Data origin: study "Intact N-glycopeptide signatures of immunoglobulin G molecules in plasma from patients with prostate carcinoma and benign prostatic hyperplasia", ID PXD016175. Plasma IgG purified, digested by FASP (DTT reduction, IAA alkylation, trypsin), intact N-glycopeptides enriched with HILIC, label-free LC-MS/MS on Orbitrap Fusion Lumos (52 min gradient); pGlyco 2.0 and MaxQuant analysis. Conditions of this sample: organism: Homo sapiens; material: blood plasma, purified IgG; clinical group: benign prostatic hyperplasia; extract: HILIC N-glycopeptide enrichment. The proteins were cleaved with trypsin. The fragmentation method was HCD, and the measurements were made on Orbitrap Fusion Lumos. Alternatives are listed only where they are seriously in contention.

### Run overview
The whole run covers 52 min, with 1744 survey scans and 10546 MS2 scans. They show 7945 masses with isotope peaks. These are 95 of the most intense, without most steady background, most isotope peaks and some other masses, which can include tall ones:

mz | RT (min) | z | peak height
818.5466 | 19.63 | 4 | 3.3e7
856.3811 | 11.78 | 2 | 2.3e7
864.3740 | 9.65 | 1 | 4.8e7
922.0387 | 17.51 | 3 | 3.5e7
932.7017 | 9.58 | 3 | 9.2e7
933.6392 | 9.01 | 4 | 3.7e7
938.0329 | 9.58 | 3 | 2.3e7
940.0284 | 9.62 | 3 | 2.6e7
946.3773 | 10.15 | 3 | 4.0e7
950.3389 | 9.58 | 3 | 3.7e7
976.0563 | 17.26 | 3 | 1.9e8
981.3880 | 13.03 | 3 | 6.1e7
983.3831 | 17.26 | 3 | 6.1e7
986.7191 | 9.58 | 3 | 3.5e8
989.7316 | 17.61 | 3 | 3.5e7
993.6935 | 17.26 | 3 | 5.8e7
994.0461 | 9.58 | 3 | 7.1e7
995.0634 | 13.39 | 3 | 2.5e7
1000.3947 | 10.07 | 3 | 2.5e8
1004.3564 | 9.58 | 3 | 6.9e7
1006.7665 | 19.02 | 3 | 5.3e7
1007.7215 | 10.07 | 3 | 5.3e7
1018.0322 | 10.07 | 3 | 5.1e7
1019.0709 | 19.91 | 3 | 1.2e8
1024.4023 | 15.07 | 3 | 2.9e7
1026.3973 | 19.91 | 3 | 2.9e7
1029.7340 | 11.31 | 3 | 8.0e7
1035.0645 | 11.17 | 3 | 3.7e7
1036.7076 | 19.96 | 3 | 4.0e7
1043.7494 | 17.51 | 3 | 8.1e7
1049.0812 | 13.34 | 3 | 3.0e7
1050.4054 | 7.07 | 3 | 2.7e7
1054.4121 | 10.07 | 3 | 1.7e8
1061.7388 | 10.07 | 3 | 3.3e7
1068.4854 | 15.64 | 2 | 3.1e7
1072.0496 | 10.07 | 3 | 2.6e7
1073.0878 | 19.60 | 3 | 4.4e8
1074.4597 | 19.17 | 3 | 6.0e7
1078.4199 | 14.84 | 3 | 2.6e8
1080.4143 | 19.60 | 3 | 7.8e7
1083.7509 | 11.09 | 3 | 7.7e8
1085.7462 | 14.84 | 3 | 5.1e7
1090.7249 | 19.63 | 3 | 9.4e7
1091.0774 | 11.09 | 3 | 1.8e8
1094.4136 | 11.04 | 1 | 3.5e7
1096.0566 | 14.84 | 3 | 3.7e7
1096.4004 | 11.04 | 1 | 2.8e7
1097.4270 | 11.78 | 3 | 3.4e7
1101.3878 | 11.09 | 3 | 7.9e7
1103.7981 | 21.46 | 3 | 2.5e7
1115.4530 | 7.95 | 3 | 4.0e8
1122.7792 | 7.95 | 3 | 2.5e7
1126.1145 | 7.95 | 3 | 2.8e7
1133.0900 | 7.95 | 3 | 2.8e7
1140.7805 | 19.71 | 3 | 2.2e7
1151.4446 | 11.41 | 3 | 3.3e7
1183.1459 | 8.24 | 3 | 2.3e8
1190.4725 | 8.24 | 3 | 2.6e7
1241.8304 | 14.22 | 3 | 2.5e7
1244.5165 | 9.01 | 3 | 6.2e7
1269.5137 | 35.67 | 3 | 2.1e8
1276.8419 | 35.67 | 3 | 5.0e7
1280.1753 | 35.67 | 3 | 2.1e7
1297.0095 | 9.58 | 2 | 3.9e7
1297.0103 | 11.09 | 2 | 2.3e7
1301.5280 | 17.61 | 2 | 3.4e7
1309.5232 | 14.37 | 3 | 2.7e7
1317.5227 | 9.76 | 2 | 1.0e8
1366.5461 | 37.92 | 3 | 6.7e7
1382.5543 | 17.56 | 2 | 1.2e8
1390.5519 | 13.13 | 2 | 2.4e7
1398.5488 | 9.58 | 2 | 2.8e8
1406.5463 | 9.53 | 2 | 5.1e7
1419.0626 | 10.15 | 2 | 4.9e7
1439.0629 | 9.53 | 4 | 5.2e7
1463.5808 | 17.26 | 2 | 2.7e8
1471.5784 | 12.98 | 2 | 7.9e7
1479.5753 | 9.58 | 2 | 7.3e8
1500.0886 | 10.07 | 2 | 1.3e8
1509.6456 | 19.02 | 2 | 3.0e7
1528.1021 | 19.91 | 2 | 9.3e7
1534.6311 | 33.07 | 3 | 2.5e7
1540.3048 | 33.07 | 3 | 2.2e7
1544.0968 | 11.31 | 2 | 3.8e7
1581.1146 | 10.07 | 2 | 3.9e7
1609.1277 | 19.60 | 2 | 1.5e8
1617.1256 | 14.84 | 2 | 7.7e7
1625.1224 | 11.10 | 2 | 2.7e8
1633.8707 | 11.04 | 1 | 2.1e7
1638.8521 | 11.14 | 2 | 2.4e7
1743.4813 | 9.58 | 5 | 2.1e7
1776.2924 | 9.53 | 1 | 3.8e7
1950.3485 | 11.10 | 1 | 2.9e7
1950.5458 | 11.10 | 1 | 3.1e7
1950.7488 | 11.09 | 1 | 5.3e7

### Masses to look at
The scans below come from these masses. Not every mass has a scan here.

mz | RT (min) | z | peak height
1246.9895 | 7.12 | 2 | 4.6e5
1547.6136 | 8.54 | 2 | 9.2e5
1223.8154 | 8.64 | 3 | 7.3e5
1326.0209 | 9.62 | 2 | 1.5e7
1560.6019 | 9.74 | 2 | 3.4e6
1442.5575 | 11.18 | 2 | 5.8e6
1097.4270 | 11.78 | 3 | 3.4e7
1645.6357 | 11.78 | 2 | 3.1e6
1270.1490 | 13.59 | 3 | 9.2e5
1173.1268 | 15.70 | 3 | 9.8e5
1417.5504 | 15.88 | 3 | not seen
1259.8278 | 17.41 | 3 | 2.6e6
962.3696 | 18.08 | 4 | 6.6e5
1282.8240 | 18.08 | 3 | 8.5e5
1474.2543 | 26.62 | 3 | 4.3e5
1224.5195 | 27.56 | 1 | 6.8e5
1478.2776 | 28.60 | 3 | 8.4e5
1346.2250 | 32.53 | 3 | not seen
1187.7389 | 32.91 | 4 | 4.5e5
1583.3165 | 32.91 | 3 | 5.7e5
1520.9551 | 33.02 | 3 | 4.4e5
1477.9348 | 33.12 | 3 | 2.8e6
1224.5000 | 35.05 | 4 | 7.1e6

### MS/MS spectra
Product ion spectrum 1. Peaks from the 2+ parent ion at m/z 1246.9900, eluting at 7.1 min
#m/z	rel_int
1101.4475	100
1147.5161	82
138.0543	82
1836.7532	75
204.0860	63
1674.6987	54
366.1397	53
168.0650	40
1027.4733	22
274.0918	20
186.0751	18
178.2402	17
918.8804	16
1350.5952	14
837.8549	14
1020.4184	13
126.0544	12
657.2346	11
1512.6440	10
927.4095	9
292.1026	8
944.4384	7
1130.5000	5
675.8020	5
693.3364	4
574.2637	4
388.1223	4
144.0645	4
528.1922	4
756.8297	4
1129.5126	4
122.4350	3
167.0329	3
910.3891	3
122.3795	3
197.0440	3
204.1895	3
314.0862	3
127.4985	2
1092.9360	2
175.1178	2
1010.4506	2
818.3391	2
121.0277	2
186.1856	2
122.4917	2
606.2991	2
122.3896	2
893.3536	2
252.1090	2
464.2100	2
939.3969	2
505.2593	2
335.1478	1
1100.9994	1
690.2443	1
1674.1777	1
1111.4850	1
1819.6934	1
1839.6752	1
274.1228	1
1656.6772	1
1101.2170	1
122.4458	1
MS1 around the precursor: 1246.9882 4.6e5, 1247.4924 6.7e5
Best match: HN[Glycan:HexNAc3Hex4NeuAc1]STGC[Carbamidomethyl]LR (prob. 0.90)
Peak labels: HexNAc fragment oxonium 138.0543, HexNAc fragment oxonium 144.0645, HexNAc-2H2O oxonium 168.0650, y1 175.1178, HexNAc-H2O oxonium 186.0751, HexNAc oxonium 204.0860, b2 252.1090, NeuAc-H2O oxonium 274.0918, int. C[Carbamidomethyl]L 274.1228, NeuAc oxonium 292.1026, HexHexNAc oxonium 366.1397, y4 505.2593, Hex2HexNAc oxonium 528.1922, Y1^2 574.2637, y5 606.2991, HexHexNAcNeuAc oxonium 657.2346, Y2^2 675.8020, y6 693.3364, Y3^2 756.8297, Y4^2 837.8549, Y5^2 918.8804, Y0 944.4384, Y1 1147.5161, Y2 1350.5952, Y3 1512.6440, Y4 1674.6987, Y5 1836.7532

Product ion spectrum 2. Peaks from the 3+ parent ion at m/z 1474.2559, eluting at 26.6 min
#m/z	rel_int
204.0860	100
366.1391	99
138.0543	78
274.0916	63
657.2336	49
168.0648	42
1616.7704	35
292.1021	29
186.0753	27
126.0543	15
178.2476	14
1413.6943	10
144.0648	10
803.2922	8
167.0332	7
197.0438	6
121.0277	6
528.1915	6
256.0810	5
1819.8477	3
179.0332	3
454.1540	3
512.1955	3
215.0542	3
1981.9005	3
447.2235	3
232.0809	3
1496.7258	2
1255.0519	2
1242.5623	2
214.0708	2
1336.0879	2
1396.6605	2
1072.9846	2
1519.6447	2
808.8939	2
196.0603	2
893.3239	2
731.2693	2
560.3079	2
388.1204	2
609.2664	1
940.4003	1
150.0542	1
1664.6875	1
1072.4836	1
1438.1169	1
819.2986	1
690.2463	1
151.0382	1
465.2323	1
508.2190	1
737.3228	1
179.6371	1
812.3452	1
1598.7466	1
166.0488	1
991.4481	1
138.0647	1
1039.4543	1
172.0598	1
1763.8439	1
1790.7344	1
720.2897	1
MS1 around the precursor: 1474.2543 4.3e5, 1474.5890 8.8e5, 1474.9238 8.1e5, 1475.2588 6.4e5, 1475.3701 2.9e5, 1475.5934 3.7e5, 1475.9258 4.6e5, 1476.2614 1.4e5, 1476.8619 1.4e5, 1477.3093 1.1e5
Best match: ITYSIVQTN[Glycan:HexNAc5Hex6Fuc1NeuAc3]C[Carbamidomethyl]SK (prob. 0.90)
Peak labels: HexNAc fragment oxonium 138.0543, HexNAc fragment oxonium 144.0648, HexNAc-2H2O oxonium 168.0648, HexNAc-H2O oxonium 186.0753, HexNAc oxonium 204.0860, NeuAc-H2O oxonium 274.0916, NeuAc oxonium 292.1021, HexHexNAc oxonium 366.1391, b4-H2O 447.2235, b4 465.2323, y4 508.2190, HexHexNAcFuc oxonium 512.1955, Hex2HexNAc oxonium 528.1915, b5-H2O 560.3079, y5 609.2664, HexHexNAcNeuAc oxonium 657.2336, y6-NH3 720.2897, y6 737.3228, Y1^2 808.8939, Y3^2 991.4481, Y4^2 1072.4836, Y4^2+i 1072.9846, Y0 1413.6943, Y1 1616.7704, Y2 1819.8477, Y3 1981.9005

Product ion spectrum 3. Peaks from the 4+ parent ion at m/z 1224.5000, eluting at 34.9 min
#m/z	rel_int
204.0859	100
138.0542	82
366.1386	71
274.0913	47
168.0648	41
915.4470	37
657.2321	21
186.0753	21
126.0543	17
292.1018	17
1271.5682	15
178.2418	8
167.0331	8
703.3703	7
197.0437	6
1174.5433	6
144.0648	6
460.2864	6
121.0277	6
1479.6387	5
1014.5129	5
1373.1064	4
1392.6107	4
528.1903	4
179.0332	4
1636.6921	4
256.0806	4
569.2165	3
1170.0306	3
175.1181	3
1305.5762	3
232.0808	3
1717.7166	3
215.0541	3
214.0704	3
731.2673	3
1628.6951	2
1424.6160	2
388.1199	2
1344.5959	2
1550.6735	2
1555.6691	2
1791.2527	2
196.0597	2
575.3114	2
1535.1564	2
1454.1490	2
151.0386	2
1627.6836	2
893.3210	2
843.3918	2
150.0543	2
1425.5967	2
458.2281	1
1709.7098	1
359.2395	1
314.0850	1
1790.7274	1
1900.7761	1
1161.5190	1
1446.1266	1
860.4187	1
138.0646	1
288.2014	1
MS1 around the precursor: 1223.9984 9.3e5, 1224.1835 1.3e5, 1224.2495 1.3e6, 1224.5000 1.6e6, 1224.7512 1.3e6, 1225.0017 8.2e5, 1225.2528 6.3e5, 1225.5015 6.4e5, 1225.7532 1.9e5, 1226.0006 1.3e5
Best match: GLTFQQN[Glycan:HexNAc5Hex5Fuc1NeuAc2]ASSMC[Carbamidomethyl]VPDQDTAIR with an M+2 precursor (prob. 0.90)
Peak labels: HexNAc fragment oxonium 138.0542, HexNAc fragment oxonium 144.0648, HexNAc-2H2O oxonium 168.0648, y1 175.1181, HexNAc-H2O oxonium 186.0753, HexNAc oxonium 204.0859, NeuAc-H2O oxonium 274.0913, y2 288.2014, NeuAc oxonium 292.1018, y3 359.2395, HexHexNAc oxonium 366.1386, y8^2 458.2281, y4 460.2864, Hex2HexNAc oxonium 528.1903, y5 575.3114, HexHexNAcNeuAc oxonium 657.2321, y6 703.3703, b8-NH3 843.3918, b8 860.4187, y8 915.4470, y9 1014.5129, Y0^2 1170.0306, y10 1174.5433, Y1^2 1271.5682, y11 1305.5762, Y1+Fuc^2 1344.5959, Y2^2 1373.1064, y12 1392.6107, b13 1424.6160, Y2+Fuc^2 1446.1266, Y3^2 1454.1490, y13 1479.6387, Y4^2 1535.1564, y14 1550.6735, b15 1636.6921

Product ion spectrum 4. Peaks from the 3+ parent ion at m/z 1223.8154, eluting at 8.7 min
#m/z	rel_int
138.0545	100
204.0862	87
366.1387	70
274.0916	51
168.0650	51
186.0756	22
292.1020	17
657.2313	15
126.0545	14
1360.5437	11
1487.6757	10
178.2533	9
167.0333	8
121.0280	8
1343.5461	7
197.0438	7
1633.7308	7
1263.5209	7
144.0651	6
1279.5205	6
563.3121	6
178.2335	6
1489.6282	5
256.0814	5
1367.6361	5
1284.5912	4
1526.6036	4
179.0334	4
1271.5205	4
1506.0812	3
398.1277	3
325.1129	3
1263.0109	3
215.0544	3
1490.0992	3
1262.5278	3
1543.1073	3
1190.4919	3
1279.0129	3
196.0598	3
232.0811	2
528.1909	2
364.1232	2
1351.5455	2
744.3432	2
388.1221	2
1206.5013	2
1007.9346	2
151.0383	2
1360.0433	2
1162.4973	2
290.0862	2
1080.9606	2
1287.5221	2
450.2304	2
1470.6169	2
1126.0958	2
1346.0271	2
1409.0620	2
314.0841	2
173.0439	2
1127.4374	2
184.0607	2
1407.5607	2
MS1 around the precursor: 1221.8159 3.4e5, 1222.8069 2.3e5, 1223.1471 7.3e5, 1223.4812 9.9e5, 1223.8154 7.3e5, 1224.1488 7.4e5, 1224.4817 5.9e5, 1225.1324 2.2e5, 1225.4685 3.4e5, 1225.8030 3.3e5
Best match: YKNNSDISSTR with an N-glycan of about 2384 Da, composition not settled, taking the precursor as the M+1 isotope peak (prob. 0.90)
Peak labels: HexNAc fragment oxonium 138.0545, HexNAc fragment oxonium 144.0651, HexNAc-2H2O oxonium 168.0650, HexNAc-H2O oxonium 186.0756, HexNAc oxonium 204.0862, NeuAc-H2O oxonium 274.0916, NeuAc oxonium 292.1020, HexHexNAc oxonium 366.1387, y4 450.2304, Hex2HexNAc oxonium 528.1909, y5 563.3121, HexHexNAcNeuAc oxonium 657.2313, Y1^2 744.3432, Y4^2 1007.9346, Y1 1487.6757, Y1+Fuc 1633.7308

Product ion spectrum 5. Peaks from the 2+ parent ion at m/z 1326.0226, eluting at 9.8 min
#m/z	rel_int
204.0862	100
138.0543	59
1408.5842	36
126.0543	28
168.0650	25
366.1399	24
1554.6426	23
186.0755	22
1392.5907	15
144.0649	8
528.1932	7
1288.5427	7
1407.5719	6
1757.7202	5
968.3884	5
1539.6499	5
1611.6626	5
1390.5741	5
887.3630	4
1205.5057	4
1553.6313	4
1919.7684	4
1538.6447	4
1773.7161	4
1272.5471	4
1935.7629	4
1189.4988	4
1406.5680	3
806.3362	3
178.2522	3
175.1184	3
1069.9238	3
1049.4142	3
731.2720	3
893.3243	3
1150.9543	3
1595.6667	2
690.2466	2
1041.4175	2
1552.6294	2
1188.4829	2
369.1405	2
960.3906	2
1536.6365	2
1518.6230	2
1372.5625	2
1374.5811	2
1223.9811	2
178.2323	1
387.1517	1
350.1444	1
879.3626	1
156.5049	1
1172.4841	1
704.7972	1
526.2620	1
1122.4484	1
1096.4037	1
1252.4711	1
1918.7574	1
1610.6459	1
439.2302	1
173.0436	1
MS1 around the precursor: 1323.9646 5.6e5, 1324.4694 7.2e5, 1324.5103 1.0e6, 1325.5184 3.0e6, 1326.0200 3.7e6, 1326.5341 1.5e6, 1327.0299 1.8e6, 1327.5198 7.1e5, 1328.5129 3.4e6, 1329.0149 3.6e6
Best match: EEQYNSTYR plus an N-glycan near 1461 Da; its composition is open, taking the precursor as the M+1 isotope peak (prob. 0.90)
Peak labels: HexNAc fragment oxonium 138.0543, HexNAc fragment oxonium 144.0649, HexNAc-2H2O oxonium 168.0650, y1 175.1184, HexNAc-H2O oxonium 186.0755, HexNAc oxonium 204.0862, HexHexNAc oxonium 366.1399, b3-H2O 369.1405, b3 387.1517, y3 439.2302, y4 526.2620, Hex2HexNAc oxonium 528.1932, Y3^2 879.3626, Y4^2 960.3906, Y5^2 1041.4175, Y0 1189.4988, Y1 1392.5907, Y2 1595.6667, Y3 1757.7202, Y4 1919.7684

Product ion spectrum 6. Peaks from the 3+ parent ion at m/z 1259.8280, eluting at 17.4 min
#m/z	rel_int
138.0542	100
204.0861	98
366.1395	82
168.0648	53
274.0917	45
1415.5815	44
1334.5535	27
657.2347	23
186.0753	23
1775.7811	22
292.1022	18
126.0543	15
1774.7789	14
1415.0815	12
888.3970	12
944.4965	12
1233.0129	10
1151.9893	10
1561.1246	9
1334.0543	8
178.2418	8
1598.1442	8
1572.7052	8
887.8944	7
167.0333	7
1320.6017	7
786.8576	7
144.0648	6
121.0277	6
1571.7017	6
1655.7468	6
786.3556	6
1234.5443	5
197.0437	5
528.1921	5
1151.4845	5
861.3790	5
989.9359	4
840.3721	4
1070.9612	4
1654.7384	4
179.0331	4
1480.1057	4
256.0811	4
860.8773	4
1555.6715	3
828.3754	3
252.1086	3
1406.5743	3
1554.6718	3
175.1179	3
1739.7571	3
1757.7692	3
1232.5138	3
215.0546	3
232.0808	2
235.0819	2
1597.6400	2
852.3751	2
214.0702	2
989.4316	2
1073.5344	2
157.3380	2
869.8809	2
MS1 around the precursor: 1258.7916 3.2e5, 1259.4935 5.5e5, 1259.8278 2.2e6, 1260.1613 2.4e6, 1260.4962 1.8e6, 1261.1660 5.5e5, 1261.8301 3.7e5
Best match: N[Glycan:HexNAc4Hex5NeuAc2]HSC[Carbamidomethyl]EPC[Carbamidomethyl]QTLAVR with an M+1 precursor (prob. 0.90)
Peak labels: HexNAc fragment oxonium 138.0542, HexNAc fragment oxonium 144.0648, HexNAc-2H2O oxonium 168.0648, y1 175.1179, HexNAc-H2O oxonium 186.0753, HexNAc oxonium 204.0861, b2-NH3 235.0819, b2 252.1086, NeuAc-H2O oxonium 274.0917, NeuAc oxonium 292.1022, HexHexNAc oxonium 366.1395, Hex2HexNAc oxonium 528.1921, HexHexNAcNeuAc oxonium 657.2347, Y0^2 786.3556, Y0^2+i 786.8576, Y1^2 887.8944, Y1^2+i 888.3970, y8 944.4965, Y2^2 989.4316, Y2^2+i 989.9359, y9 1073.5344, Y4^2 1151.4845, Y4^2+i 1151.9893, Y5^2 1232.5138, Y5^2+i 1233.0129, y11 1320.6017, Y0 1571.7017, Y0+i 1572.7052, Y1 1774.7789, Y1+i 1775.7811

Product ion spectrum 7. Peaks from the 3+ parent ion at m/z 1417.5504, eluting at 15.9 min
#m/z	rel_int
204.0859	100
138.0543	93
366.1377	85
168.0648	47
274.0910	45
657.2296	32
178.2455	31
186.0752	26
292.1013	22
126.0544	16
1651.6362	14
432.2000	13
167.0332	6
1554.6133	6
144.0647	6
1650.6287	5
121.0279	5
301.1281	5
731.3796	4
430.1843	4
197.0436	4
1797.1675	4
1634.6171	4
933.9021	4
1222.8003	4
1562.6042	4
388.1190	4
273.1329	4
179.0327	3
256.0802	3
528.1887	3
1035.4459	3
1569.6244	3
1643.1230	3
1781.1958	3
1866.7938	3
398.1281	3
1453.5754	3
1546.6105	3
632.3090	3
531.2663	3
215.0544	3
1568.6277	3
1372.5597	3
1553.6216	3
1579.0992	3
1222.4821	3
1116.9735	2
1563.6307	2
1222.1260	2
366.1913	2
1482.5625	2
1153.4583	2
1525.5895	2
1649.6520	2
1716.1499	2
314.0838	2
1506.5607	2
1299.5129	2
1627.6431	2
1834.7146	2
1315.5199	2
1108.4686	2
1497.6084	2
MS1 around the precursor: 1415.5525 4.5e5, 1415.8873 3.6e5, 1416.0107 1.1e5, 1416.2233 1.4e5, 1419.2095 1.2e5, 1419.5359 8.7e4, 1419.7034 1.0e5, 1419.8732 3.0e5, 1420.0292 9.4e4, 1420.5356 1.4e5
Best match: HYTNSSQDVTVPC[Carbamidomethyl]R with an N-glycan of about 2587 Da, composition not settled (prob. 0.90)
Peak labels: HexNAc fragment oxonium 138.0543, HexNAc fragment oxonium 144.0647, HexNAc-2H2O oxonium 168.0648, HexNAc-H2O oxonium 186.0752, HexNAc oxonium 204.0859, a2 273.1329, NeuAc-H2O oxonium 274.0910, NeuAc oxonium 292.1013, b2 301.1281, HexHexNAc oxonium 366.1377, y6^2 366.1913, y3 432.2000, Hex2HexNAc oxonium 528.1887, y4 531.2663, y5 632.3090, HexHexNAcNeuAc oxonium 657.2296, y6 731.3796, Y1^2 933.9021, Y2^2 1035.4459, Y2+Fuc^2 1108.4686, Y1 1866.7938

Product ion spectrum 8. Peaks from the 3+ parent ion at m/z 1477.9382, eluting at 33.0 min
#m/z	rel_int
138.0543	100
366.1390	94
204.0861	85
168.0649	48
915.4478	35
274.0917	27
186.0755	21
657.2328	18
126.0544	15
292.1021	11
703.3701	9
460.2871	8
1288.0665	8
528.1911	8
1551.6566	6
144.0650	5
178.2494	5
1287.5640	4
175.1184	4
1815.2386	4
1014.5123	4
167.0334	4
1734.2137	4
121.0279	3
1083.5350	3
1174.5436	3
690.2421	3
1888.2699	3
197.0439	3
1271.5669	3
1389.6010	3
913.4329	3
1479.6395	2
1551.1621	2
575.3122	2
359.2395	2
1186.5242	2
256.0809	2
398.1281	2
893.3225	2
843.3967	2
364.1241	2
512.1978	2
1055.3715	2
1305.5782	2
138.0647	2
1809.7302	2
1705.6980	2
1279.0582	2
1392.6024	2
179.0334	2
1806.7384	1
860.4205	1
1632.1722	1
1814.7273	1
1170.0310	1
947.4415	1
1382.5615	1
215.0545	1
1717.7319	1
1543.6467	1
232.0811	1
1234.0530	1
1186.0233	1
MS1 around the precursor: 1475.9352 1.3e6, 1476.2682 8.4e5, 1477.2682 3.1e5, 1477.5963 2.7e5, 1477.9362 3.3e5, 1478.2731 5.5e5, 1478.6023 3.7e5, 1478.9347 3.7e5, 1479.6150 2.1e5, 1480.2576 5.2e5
Best match: GLTFQQNASSMC[Carbamidomethyl]VPDQDTAIR plus an N-glycan near 2093 Da; its composition is open (prob. 0.90)
Peak labels: HexNAc fragment oxonium 138.0543, HexNAc fragment oxonium 144.0650, HexNAc-2H2O oxonium 168.0649, y1 175.1184, HexNAc-H2O oxonium 186.0755, HexNAc oxonium 204.0861, y3 359.2395, HexHexNAc oxonium 366.1390, y4 460.2871, HexHexNAcFuc oxonium 512.1978, Hex2HexNAc oxonium 528.1911, y5 575.3122, y6 703.3701, b8-NH3 843.3967, b8 860.4205, y8 915.4478, b9 947.4415, y9 1014.5123, Y0^2 1170.0310, y10 1174.5436, Y1^2 1271.5669, y11-H2O 1287.5640, y11 1305.5782, y12 1392.6024, y13 1479.6395

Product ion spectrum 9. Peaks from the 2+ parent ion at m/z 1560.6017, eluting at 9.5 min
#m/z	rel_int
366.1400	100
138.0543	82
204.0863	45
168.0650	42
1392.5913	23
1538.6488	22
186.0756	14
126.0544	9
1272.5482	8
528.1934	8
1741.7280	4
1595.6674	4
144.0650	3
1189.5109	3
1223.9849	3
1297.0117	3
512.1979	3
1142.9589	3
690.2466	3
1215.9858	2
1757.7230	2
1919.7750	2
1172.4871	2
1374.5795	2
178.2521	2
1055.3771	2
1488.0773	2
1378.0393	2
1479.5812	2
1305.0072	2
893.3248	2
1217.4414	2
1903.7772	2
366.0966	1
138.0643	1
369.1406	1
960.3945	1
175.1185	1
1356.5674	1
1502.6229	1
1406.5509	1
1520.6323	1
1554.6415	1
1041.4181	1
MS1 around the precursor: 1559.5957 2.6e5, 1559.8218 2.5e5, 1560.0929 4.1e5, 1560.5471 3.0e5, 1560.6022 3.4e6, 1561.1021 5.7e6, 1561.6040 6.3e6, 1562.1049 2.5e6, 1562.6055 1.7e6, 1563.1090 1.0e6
Best match: no peptide assigned

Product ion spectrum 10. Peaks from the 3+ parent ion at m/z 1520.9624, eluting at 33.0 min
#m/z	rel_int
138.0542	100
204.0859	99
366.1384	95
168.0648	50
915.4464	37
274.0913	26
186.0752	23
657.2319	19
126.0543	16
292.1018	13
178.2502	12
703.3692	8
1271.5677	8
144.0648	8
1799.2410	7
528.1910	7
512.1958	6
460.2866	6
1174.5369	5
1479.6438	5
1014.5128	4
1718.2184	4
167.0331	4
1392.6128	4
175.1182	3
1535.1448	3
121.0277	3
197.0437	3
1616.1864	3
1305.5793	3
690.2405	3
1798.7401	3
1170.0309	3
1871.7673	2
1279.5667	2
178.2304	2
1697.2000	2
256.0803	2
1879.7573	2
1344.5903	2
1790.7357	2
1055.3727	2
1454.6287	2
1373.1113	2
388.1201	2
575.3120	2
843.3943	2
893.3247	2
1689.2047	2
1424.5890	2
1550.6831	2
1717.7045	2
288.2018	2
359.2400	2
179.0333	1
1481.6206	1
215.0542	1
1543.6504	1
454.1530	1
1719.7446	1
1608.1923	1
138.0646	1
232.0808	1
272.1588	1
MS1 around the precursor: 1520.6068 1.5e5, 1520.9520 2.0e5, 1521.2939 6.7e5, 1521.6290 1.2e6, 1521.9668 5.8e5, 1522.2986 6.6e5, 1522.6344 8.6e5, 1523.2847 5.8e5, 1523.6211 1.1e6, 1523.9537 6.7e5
Best match: GLTFQQN[Glycan:HexNAc4Hex6Fuc1NeuAc1]ASSMC[Carbamidomethyl]VPDQDTAIR (prob. 0.90)
Peak labels: HexNAc fragment oxonium 138.0542, HexNAc fragment oxonium 144.0648, HexNAc-2H2O oxonium 168.0648, y1 175.1182, HexNAc-H2O oxonium 186.0752, HexNAc oxonium 204.0859, b3 272.1588, NeuAc-H2O oxonium 274.0913, y2 288.2018, NeuAc oxonium 292.1018, y3 359.2400, HexHexNAc oxonium 366.1384, y4 460.2866, HexHexNAcFuc oxonium 512.1958, Hex2HexNAc oxonium 528.1910, y5 575.3120, HexHexNAcNeuAc oxonium 657.2319, y6 703.3692, b8-NH3 843.3943, y8 915.4464, y9 1014.5128, Y0^2 1170.0309, y10 1174.5369, Y1^2 1271.5677, y11 1305.5793, Y1+Fuc^2 1344.5903, Y2^2 1373.1113, y12 1392.6128, y13 1479.6438, Y4^2 1535.1448, y14 1550.6831, Y5^2 1616.1864

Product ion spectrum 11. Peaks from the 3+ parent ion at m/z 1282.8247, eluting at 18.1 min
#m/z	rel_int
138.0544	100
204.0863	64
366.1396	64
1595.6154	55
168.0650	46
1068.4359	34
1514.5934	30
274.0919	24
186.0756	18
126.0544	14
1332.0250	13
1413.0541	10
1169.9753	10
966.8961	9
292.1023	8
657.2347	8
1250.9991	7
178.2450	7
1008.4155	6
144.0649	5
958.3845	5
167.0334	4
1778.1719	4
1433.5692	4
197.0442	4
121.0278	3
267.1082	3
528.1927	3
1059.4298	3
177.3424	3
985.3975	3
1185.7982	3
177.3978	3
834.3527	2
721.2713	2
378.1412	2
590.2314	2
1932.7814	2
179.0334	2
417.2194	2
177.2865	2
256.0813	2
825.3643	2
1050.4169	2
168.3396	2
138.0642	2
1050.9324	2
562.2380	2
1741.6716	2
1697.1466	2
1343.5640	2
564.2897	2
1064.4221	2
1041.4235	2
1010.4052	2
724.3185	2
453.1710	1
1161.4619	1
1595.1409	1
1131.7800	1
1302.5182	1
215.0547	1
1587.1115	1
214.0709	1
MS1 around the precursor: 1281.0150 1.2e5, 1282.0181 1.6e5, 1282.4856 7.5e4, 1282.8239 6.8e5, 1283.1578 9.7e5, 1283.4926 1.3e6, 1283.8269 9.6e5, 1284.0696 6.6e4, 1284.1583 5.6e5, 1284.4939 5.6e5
Best match: HEEGHMLN[Glycan:HexNAc4Hex5NeuAc1]C[Carbamidomethyl]TC[Carbamidomethyl]FGQGR (prob. 0.90)
Peak labels: HexNAc fragment oxonium 138.0544, HexNAc fragment oxonium 144.0649, HexNAc-2H2O oxonium 168.0650, HexNAc-H2O oxonium 186.0756, HexNAc oxonium 204.0863, b2 267.1082, NeuAc-H2O oxonium 274.0919, NeuAc oxonium 292.1023, HexHexNAc oxonium 366.1396, b3-H2O 378.1412, y4 417.2194, b4 453.1710, Hex2HexNAc oxonium 528.1927, a5 562.2380, y5 564.2897, b5 590.2314, HexHexNAcNeuAc oxonium 657.2347, b6 721.2713, y6 724.3185, y7 825.3643, b7 834.3527, Y0^2 966.8961, y8 985.3975, Y1^2 1068.4359, Y2^2 1169.9753, Y3^2 1250.9991, Y4^2 1332.0250, y11 1343.5640, Y5^2 1413.0541, Y0 1932.7814

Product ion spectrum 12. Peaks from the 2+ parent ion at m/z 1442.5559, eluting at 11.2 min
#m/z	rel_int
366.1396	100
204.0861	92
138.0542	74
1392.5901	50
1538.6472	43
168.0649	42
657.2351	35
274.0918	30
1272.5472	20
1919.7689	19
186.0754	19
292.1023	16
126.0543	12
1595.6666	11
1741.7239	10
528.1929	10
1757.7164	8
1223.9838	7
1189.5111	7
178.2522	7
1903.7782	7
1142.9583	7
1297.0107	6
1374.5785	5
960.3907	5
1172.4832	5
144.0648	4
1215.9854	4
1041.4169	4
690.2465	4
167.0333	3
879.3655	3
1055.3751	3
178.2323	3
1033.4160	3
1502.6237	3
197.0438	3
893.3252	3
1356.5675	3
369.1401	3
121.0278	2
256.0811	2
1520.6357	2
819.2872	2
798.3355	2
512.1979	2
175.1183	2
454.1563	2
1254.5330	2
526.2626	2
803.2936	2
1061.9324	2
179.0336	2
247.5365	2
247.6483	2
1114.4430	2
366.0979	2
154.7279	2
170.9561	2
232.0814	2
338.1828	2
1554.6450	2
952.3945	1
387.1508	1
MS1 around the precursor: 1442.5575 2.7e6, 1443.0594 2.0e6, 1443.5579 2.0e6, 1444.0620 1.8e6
Best match: EEQYN[Glycan:HexNAc3Hex4Fuc1NeuAc1]STYR (prob. 0.90)
Peak labels: HexNAc fragment oxonium 138.0542, HexNAc fragment oxonium 144.0648, HexNAc-2H2O oxonium 168.0649, y1 175.1183, HexNAc-H2O oxonium 186.0754, HexNAc oxonium 204.0861, NeuAc-H2O oxonium 274.0918, NeuAc oxonium 292.1023, y2 338.1828, HexHexNAc oxonium 366.1396, b3-H2O 369.1401, b3 387.1508, HexHexNAcFuc oxonium 512.1979, y4 526.2626, Hex2HexNAc oxonium 528.1929, HexHexNAcNeuAc oxonium 657.2351, Y2^2 798.3355, Y3^2 879.3655, Y4^2 960.3907, Y5^2 1041.4169, Y0 1189.5111, Y1 1392.5901, Y1+Fuc 1538.6472, Y2 1595.6666, Y2+Fuc 1741.7239, Y3 1757.7164, Y4 1919.7689

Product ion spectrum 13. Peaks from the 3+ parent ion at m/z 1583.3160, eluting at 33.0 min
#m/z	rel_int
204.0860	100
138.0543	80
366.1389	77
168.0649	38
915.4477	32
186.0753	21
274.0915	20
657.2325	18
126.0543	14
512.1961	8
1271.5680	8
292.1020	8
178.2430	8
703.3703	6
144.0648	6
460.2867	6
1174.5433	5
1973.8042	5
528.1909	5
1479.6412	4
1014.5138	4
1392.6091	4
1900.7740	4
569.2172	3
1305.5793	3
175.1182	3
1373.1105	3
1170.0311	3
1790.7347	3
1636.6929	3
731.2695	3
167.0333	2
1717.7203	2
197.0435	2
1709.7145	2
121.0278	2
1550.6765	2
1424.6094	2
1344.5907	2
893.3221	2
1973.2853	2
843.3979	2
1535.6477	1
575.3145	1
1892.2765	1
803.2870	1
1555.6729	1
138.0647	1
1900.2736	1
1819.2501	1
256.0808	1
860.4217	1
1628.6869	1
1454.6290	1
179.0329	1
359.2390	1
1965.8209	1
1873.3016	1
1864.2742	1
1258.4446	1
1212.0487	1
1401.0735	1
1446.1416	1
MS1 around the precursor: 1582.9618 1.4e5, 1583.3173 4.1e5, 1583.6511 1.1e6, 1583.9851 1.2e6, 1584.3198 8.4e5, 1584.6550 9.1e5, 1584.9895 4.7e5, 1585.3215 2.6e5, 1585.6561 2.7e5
Best match: GLTFQQNASSMC[Carbamidomethyl]VPDQDTAIR plus an N-glycan near 2409 Da; its composition is open (prob. 0.90)
Peak labels: HexNAc fragment oxonium 138.0543, HexNAc fragment oxonium 144.0648, HexNAc-2H2O oxonium 168.0649, y1 175.1182, HexNAc-H2O oxonium 186.0753, HexNAc oxonium 204.0860, NeuAc-H2O oxonium 274.0915, NeuAc oxonium 292.1020, y3 359.2390, HexHexNAc oxonium 366.1389, y4 460.2867, HexHexNAcFuc oxonium 512.1961, Hex2HexNAc oxonium 528.1909, y5 575.3145, HexHexNAcNeuAc oxonium 657.2325, y6 703.3703, b8-NH3 843.3979, b8 860.4217, y8 915.4477, y9 1014.5138, Y0^2 1170.0311, y10 1174.5433, Y1^2 1271.5680, y11 1305.5793, Y1+Fuc^2 1344.5907, Y2^2 1373.1105, y12 1392.6091, b13 1424.6094, Y2+Fuc^2 1446.1416, y13 1479.6412, y14 1550.6765, b15 1636.6929

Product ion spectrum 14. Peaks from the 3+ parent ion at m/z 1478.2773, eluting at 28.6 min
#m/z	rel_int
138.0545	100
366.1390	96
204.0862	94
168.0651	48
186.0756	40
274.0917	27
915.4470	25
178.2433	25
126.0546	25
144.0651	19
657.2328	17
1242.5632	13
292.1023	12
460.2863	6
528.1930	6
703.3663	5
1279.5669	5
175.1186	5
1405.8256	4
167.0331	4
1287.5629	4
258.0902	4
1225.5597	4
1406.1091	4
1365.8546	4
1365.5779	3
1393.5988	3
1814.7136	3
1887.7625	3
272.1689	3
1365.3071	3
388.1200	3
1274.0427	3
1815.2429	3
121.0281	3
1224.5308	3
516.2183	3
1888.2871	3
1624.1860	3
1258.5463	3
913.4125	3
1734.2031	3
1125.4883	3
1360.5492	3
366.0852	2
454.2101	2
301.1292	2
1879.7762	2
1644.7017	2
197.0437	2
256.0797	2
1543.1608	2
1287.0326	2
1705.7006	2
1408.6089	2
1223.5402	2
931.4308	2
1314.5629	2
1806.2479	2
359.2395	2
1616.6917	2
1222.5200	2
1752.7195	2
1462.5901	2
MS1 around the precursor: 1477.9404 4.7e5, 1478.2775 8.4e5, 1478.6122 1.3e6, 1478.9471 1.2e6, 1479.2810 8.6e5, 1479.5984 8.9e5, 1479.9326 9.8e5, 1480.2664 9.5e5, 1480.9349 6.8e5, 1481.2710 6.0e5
Best match: GLTFQQN[Glycan:HexNAc4Hex6NeuAc1]ASSM[Oxidation]C[Carbamidomethyl]VPDQDTAIR with an M+2 precursor (prob. 0.90)
Peak labels: HexNAc fragment oxonium 138.0545, HexNAc fragment oxonium 144.0651, HexNAc-2H2O oxonium 168.0651, y1 175.1186, HexNAc-H2O oxonium 186.0756, HexNAc oxonium 204.0862, NeuAc-H2O oxonium 274.0917, NeuAc oxonium 292.1023, y3 359.2395, HexHexNAc oxonium 366.1390, y4 460.2863, Hex2HexNAc oxonium 528.1930, HexHexNAcNeuAc oxonium 657.2328, y6 703.3663, y8 915.4470, Y1^2 1279.5669, y12 1408.6089, Y4^2 1543.1608, Y5^2 1624.1860

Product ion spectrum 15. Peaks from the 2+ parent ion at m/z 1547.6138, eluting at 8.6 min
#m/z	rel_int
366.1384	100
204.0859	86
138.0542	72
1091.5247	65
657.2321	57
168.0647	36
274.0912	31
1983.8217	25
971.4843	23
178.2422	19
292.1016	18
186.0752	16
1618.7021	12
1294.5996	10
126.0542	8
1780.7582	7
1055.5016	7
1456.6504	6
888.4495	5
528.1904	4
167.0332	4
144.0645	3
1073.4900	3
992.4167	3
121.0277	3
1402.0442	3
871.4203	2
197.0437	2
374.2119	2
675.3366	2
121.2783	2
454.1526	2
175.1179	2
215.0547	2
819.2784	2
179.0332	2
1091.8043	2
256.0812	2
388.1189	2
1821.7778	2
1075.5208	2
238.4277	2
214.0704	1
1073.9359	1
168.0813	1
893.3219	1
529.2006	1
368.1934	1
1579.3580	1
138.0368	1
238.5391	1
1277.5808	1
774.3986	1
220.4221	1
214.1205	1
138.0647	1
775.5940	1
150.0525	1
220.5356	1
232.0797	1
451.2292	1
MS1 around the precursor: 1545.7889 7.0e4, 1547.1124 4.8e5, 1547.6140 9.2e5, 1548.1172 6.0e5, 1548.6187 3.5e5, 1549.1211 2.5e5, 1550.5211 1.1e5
Best match: N[Glycan:HexNAc4Hex5NeuAc2]VTAEQAR with an M+1 precursor (prob. 0.90)
Peak labels: HexNAc fragment oxonium 138.0542, HexNAc fragment oxonium 144.0645, HexNAc-2H2O oxonium 168.0647, y1 175.1179, HexNAc-H2O oxonium 186.0752, HexNAc oxonium 204.0859, NeuAc-H2O oxonium 274.0912, NeuAc oxonium 292.1016, HexHexNAc oxonium 366.1384, b4-H2O 368.1934, y3 374.2119, Hex2HexNAc oxonium 528.1904, HexHexNAcNeuAc oxonium 657.2321, y6 675.3366, y7 774.3986, Y0 888.4495, Y1 1091.5247, Y2 1294.5996, Y3 1456.6504, Y4 1618.7021, Y5 1780.7582

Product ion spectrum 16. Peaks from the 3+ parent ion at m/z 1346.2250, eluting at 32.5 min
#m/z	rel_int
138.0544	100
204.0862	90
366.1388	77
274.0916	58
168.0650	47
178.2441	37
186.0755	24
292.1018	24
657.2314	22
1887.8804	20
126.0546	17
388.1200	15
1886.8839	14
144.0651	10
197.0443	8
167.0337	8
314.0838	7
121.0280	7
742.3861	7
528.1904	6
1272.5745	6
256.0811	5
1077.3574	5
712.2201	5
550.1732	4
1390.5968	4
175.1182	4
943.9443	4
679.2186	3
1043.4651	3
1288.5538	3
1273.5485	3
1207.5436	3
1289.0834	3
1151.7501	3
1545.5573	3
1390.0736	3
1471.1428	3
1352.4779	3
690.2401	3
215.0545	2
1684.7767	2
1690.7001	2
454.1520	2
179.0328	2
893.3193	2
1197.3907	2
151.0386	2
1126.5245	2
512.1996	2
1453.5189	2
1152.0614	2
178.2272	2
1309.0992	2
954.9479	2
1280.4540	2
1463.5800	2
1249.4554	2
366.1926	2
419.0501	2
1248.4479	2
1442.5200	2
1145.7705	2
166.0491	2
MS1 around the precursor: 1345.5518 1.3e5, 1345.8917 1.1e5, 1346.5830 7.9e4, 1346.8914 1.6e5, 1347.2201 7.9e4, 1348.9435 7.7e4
Best match: LAN[Glycan:HexNAc4Hex5Fuc1NeuAc2]LTQGEDQYYLR with an M+2 precursor (prob. 0.90)
Peak labels: HexNAc fragment oxonium 138.0544, HexNAc fragment oxonium 144.0651, HexNAc-2H2O oxonium 168.0650, y1 175.1182, HexNAc-H2O oxonium 186.0755, HexNAc oxonium 204.0862, NeuAc-H2O oxonium 274.0916, NeuAc oxonium 292.1018, HexHexNAc oxonium 366.1388, HexHexNAcFuc oxonium 512.1996, Hex2HexNAc oxonium 528.1904, HexHexNAcNeuAc oxonium 657.2314, y5 742.3861, Y1^2 943.9443, y8 1043.4651, Y3^2 1126.5245, Y4^2 1207.5436, y10 1272.5745, Y5^2 1288.5538, Y1 1886.8839, Y1+i 1887.8804

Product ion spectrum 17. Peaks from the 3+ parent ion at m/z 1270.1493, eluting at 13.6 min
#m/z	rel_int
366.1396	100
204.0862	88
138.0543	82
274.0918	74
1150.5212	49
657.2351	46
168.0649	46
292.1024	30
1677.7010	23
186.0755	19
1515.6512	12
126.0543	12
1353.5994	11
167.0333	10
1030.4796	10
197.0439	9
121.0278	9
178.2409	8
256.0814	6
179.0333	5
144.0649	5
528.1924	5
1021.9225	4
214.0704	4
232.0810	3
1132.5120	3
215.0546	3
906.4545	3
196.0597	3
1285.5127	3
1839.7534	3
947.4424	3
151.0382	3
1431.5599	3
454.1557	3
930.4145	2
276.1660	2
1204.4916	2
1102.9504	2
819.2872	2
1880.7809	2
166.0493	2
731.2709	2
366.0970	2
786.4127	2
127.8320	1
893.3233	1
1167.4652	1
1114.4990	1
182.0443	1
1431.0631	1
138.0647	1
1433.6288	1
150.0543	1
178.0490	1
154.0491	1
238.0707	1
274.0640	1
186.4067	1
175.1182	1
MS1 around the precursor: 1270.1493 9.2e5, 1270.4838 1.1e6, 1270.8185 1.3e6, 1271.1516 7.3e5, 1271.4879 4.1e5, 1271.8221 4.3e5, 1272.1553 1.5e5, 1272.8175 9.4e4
Best match: EDALN[Glycan:HexNAc5Hex6NeuAc3]ETR (prob. 0.90)
Peak labels: HexNAc fragment oxonium 138.0543, HexNAc fragment oxonium 144.0649, HexNAc-2H2O oxonium 168.0649, y1 175.1182, HexNAc-H2O oxonium 186.0755, HexNAc oxonium 204.0862, NeuAc-H2O oxonium 274.0918, y2 276.1660, NeuAc oxonium 292.1024, HexHexNAc oxonium 366.1396, Hex2HexNAc oxonium 528.1924, HexHexNAcNeuAc oxonium 657.2351, Y0 947.4424, Y1 1150.5212, Y2 1353.5994, Y3 1515.6512, Y4 1677.7010, Y5 1839.7534

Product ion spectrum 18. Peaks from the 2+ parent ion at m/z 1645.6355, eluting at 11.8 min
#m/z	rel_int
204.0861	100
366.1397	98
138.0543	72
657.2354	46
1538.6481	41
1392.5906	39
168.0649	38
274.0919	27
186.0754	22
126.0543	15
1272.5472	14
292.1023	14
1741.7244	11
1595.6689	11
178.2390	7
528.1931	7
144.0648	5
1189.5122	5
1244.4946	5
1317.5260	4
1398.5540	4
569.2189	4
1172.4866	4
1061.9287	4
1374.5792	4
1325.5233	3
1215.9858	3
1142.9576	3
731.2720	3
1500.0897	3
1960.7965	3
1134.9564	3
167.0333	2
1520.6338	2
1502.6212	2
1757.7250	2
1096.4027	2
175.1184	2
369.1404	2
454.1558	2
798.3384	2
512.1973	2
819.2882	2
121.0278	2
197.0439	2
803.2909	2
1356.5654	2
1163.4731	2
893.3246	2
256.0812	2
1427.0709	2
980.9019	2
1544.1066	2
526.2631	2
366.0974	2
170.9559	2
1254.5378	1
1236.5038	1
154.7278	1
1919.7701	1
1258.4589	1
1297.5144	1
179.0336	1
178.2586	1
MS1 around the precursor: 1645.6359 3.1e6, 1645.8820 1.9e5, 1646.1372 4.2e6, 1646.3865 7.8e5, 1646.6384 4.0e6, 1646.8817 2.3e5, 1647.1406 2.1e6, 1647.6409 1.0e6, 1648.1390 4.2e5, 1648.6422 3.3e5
Best match: EEQYN[Glycan:HexNAc5Hex4Fuc1NeuAc1]STYR (prob. 0.90)
Peak labels: HexNAc fragment oxonium 138.0543, HexNAc fragment oxonium 144.0648, HexNAc-2H2O oxonium 168.0649, y1 175.1184, HexNAc-H2O oxonium 186.0754, HexNAc oxonium 204.0861, NeuAc-H2O oxonium 274.0919, NeuAc oxonium 292.1023, HexHexNAc oxonium 366.1397, b3-H2O 369.1404, HexHexNAcFuc oxonium 512.1973, y4 526.2631, Hex2HexNAc oxonium 528.1931, HexHexNAcNeuAc oxonium 657.2354, Y2^2 798.3384, Y0 1189.5122, Y1 1392.5906, Y1+Fuc 1538.6481, Y2 1595.6689, Y2+Fuc 1741.7244, Y3 1757.7250, Y4 1919.7701

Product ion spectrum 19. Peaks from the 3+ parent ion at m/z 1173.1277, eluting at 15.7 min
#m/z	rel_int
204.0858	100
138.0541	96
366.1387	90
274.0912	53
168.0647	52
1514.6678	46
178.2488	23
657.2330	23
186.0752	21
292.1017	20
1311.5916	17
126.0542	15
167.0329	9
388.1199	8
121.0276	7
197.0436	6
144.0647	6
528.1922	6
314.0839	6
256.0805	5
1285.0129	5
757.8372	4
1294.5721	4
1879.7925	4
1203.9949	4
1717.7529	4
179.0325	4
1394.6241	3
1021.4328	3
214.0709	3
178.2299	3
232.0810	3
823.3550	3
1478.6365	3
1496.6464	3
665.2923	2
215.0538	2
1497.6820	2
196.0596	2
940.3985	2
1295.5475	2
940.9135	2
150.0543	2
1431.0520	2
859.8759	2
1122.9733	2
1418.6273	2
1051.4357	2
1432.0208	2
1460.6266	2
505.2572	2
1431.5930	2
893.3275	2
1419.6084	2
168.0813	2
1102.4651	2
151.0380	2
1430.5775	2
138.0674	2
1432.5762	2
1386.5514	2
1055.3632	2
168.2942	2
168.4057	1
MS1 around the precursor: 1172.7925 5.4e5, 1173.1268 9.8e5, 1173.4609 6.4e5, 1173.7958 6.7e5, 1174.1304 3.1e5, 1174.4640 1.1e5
Best match: FLNN[Glycan:HexNAc4Hex5NeuAc2]GTC[Carbamidomethyl]TAEGK with an M+1 precursor (prob. 0.90)
Peak labels: HexNAc fragment oxonium 138.0541, HexNAc fragment oxonium 144.0647, HexNAc-2H2O oxonium 168.0647, HexNAc-H2O oxonium 186.0752, HexNAc oxonium 204.0858, NeuAc-H2O oxonium 274.0912, NeuAc oxonium 292.1017, HexHexNAc oxonium 366.1387, y5 505.2572, Hex2HexNAc oxonium 528.1922, HexHexNAcNeuAc oxonium 657.2330, y6 665.2923, Y1^2 757.8372, y8 823.3550, Y3^2 940.3985, Y4^2 1021.4328, y10 1051.4357, Y5^2 1102.4651, Y0 1311.5916, Y1 1514.6678, Y2 1717.7529, Y3 1879.7925

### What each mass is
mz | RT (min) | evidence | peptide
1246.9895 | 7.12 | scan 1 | HN[Glycan:HexNAc3Hex4NeuAc1]STGC[Carbamidomethyl]LR
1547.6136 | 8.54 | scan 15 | N[Glycan:HexNAc4Hex5NeuAc2]VTAEQAR with an M+1 precursor
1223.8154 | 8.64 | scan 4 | YKNNSDISSTR carrying about 2384 Da of N-glycan of unsettled composition, taking the precursor as the M+1 isotope peak
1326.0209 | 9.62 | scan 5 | EEQYNSTYR, glycosylated (about 1461 Da of glycan, composition uncertain), taking the precursor as the M+1 isotope peak
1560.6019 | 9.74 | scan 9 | unknown
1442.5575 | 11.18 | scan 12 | EEQYN[Glycan:HexNAc3Hex4Fuc1NeuAc1]STYR
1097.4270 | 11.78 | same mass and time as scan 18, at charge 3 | EEQYN[Glycan:HexNAc5Hex4Fuc1NeuAc1]STYR
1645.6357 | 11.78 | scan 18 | EEQYN[Glycan:HexNAc5Hex4Fuc1NeuAc1]STYR
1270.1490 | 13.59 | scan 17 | EDALN[Glycan:HexNAc5Hex6NeuAc3]ETR
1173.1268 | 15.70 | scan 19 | FLNN[Glycan:HexNAc4Hex5NeuAc2]GTC[Carbamidomethyl]TAEGK with an M+1 precursor
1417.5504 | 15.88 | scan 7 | HYTNSSQDVTVPC[Carbamidomethyl]R, glycosylated (about 2587 Da of glycan, composition uncertain)
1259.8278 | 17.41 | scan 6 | N[Glycan:HexNAc4Hex5NeuAc2]HSC[Carbamidomethyl]EPC[Carbamidomethyl]QTLAVR with an M+1 precursor
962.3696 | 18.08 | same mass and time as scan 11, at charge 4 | HEEGHMLN[Glycan:HexNAc4Hex5NeuAc1]C[Carbamidomethyl]TC[Carbamidomethyl]FGQGR
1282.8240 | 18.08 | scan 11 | HEEGHMLN[Glycan:HexNAc4Hex5NeuAc1]C[Carbamidomethyl]TC[Carbamidomethyl]FGQGR
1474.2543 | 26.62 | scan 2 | ITYSIVQTN[Glycan:HexNAc5Hex6Fuc1NeuAc3]C[Carbamidomethyl]SK
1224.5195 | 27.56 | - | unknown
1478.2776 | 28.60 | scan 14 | GLTFQQN[Glycan:HexNAc4Hex6NeuAc1]ASSM[Oxidation]C[Carbamidomethyl]VPDQDTAIR with an M+2 precursor
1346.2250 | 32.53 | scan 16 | LAN[Glycan:HexNAc4Hex5Fuc1NeuAc2]LTQGEDQYYLR with an M+2 precursor
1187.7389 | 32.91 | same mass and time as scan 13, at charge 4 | GLTFQQNASSMC[Carbamidomethyl]VPDQDTAIR with an N-glycan of about 2409 Da, composition not settled
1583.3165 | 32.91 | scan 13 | GLTFQQNASSMC[Carbamidomethyl]VPDQDTAIR plus an N-glycan near 2409 Da; its composition is open
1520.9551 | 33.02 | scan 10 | GLTFQQN[Glycan:HexNAc4Hex6Fuc1NeuAc1]ASSMC[Carbamidomethyl]VPDQDTAIR
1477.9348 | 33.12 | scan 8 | GLTFQQNASSMC[Carbamidomethyl]VPDQDTAIR with an N-glycan of about 2093 Da, composition not settled
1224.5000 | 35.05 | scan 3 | GLTFQQN[Glycan:HexNAc5Hex5Fuc1NeuAc2]ASSMC[Carbamidomethyl]VPDQDTAIR with an M+2 precursor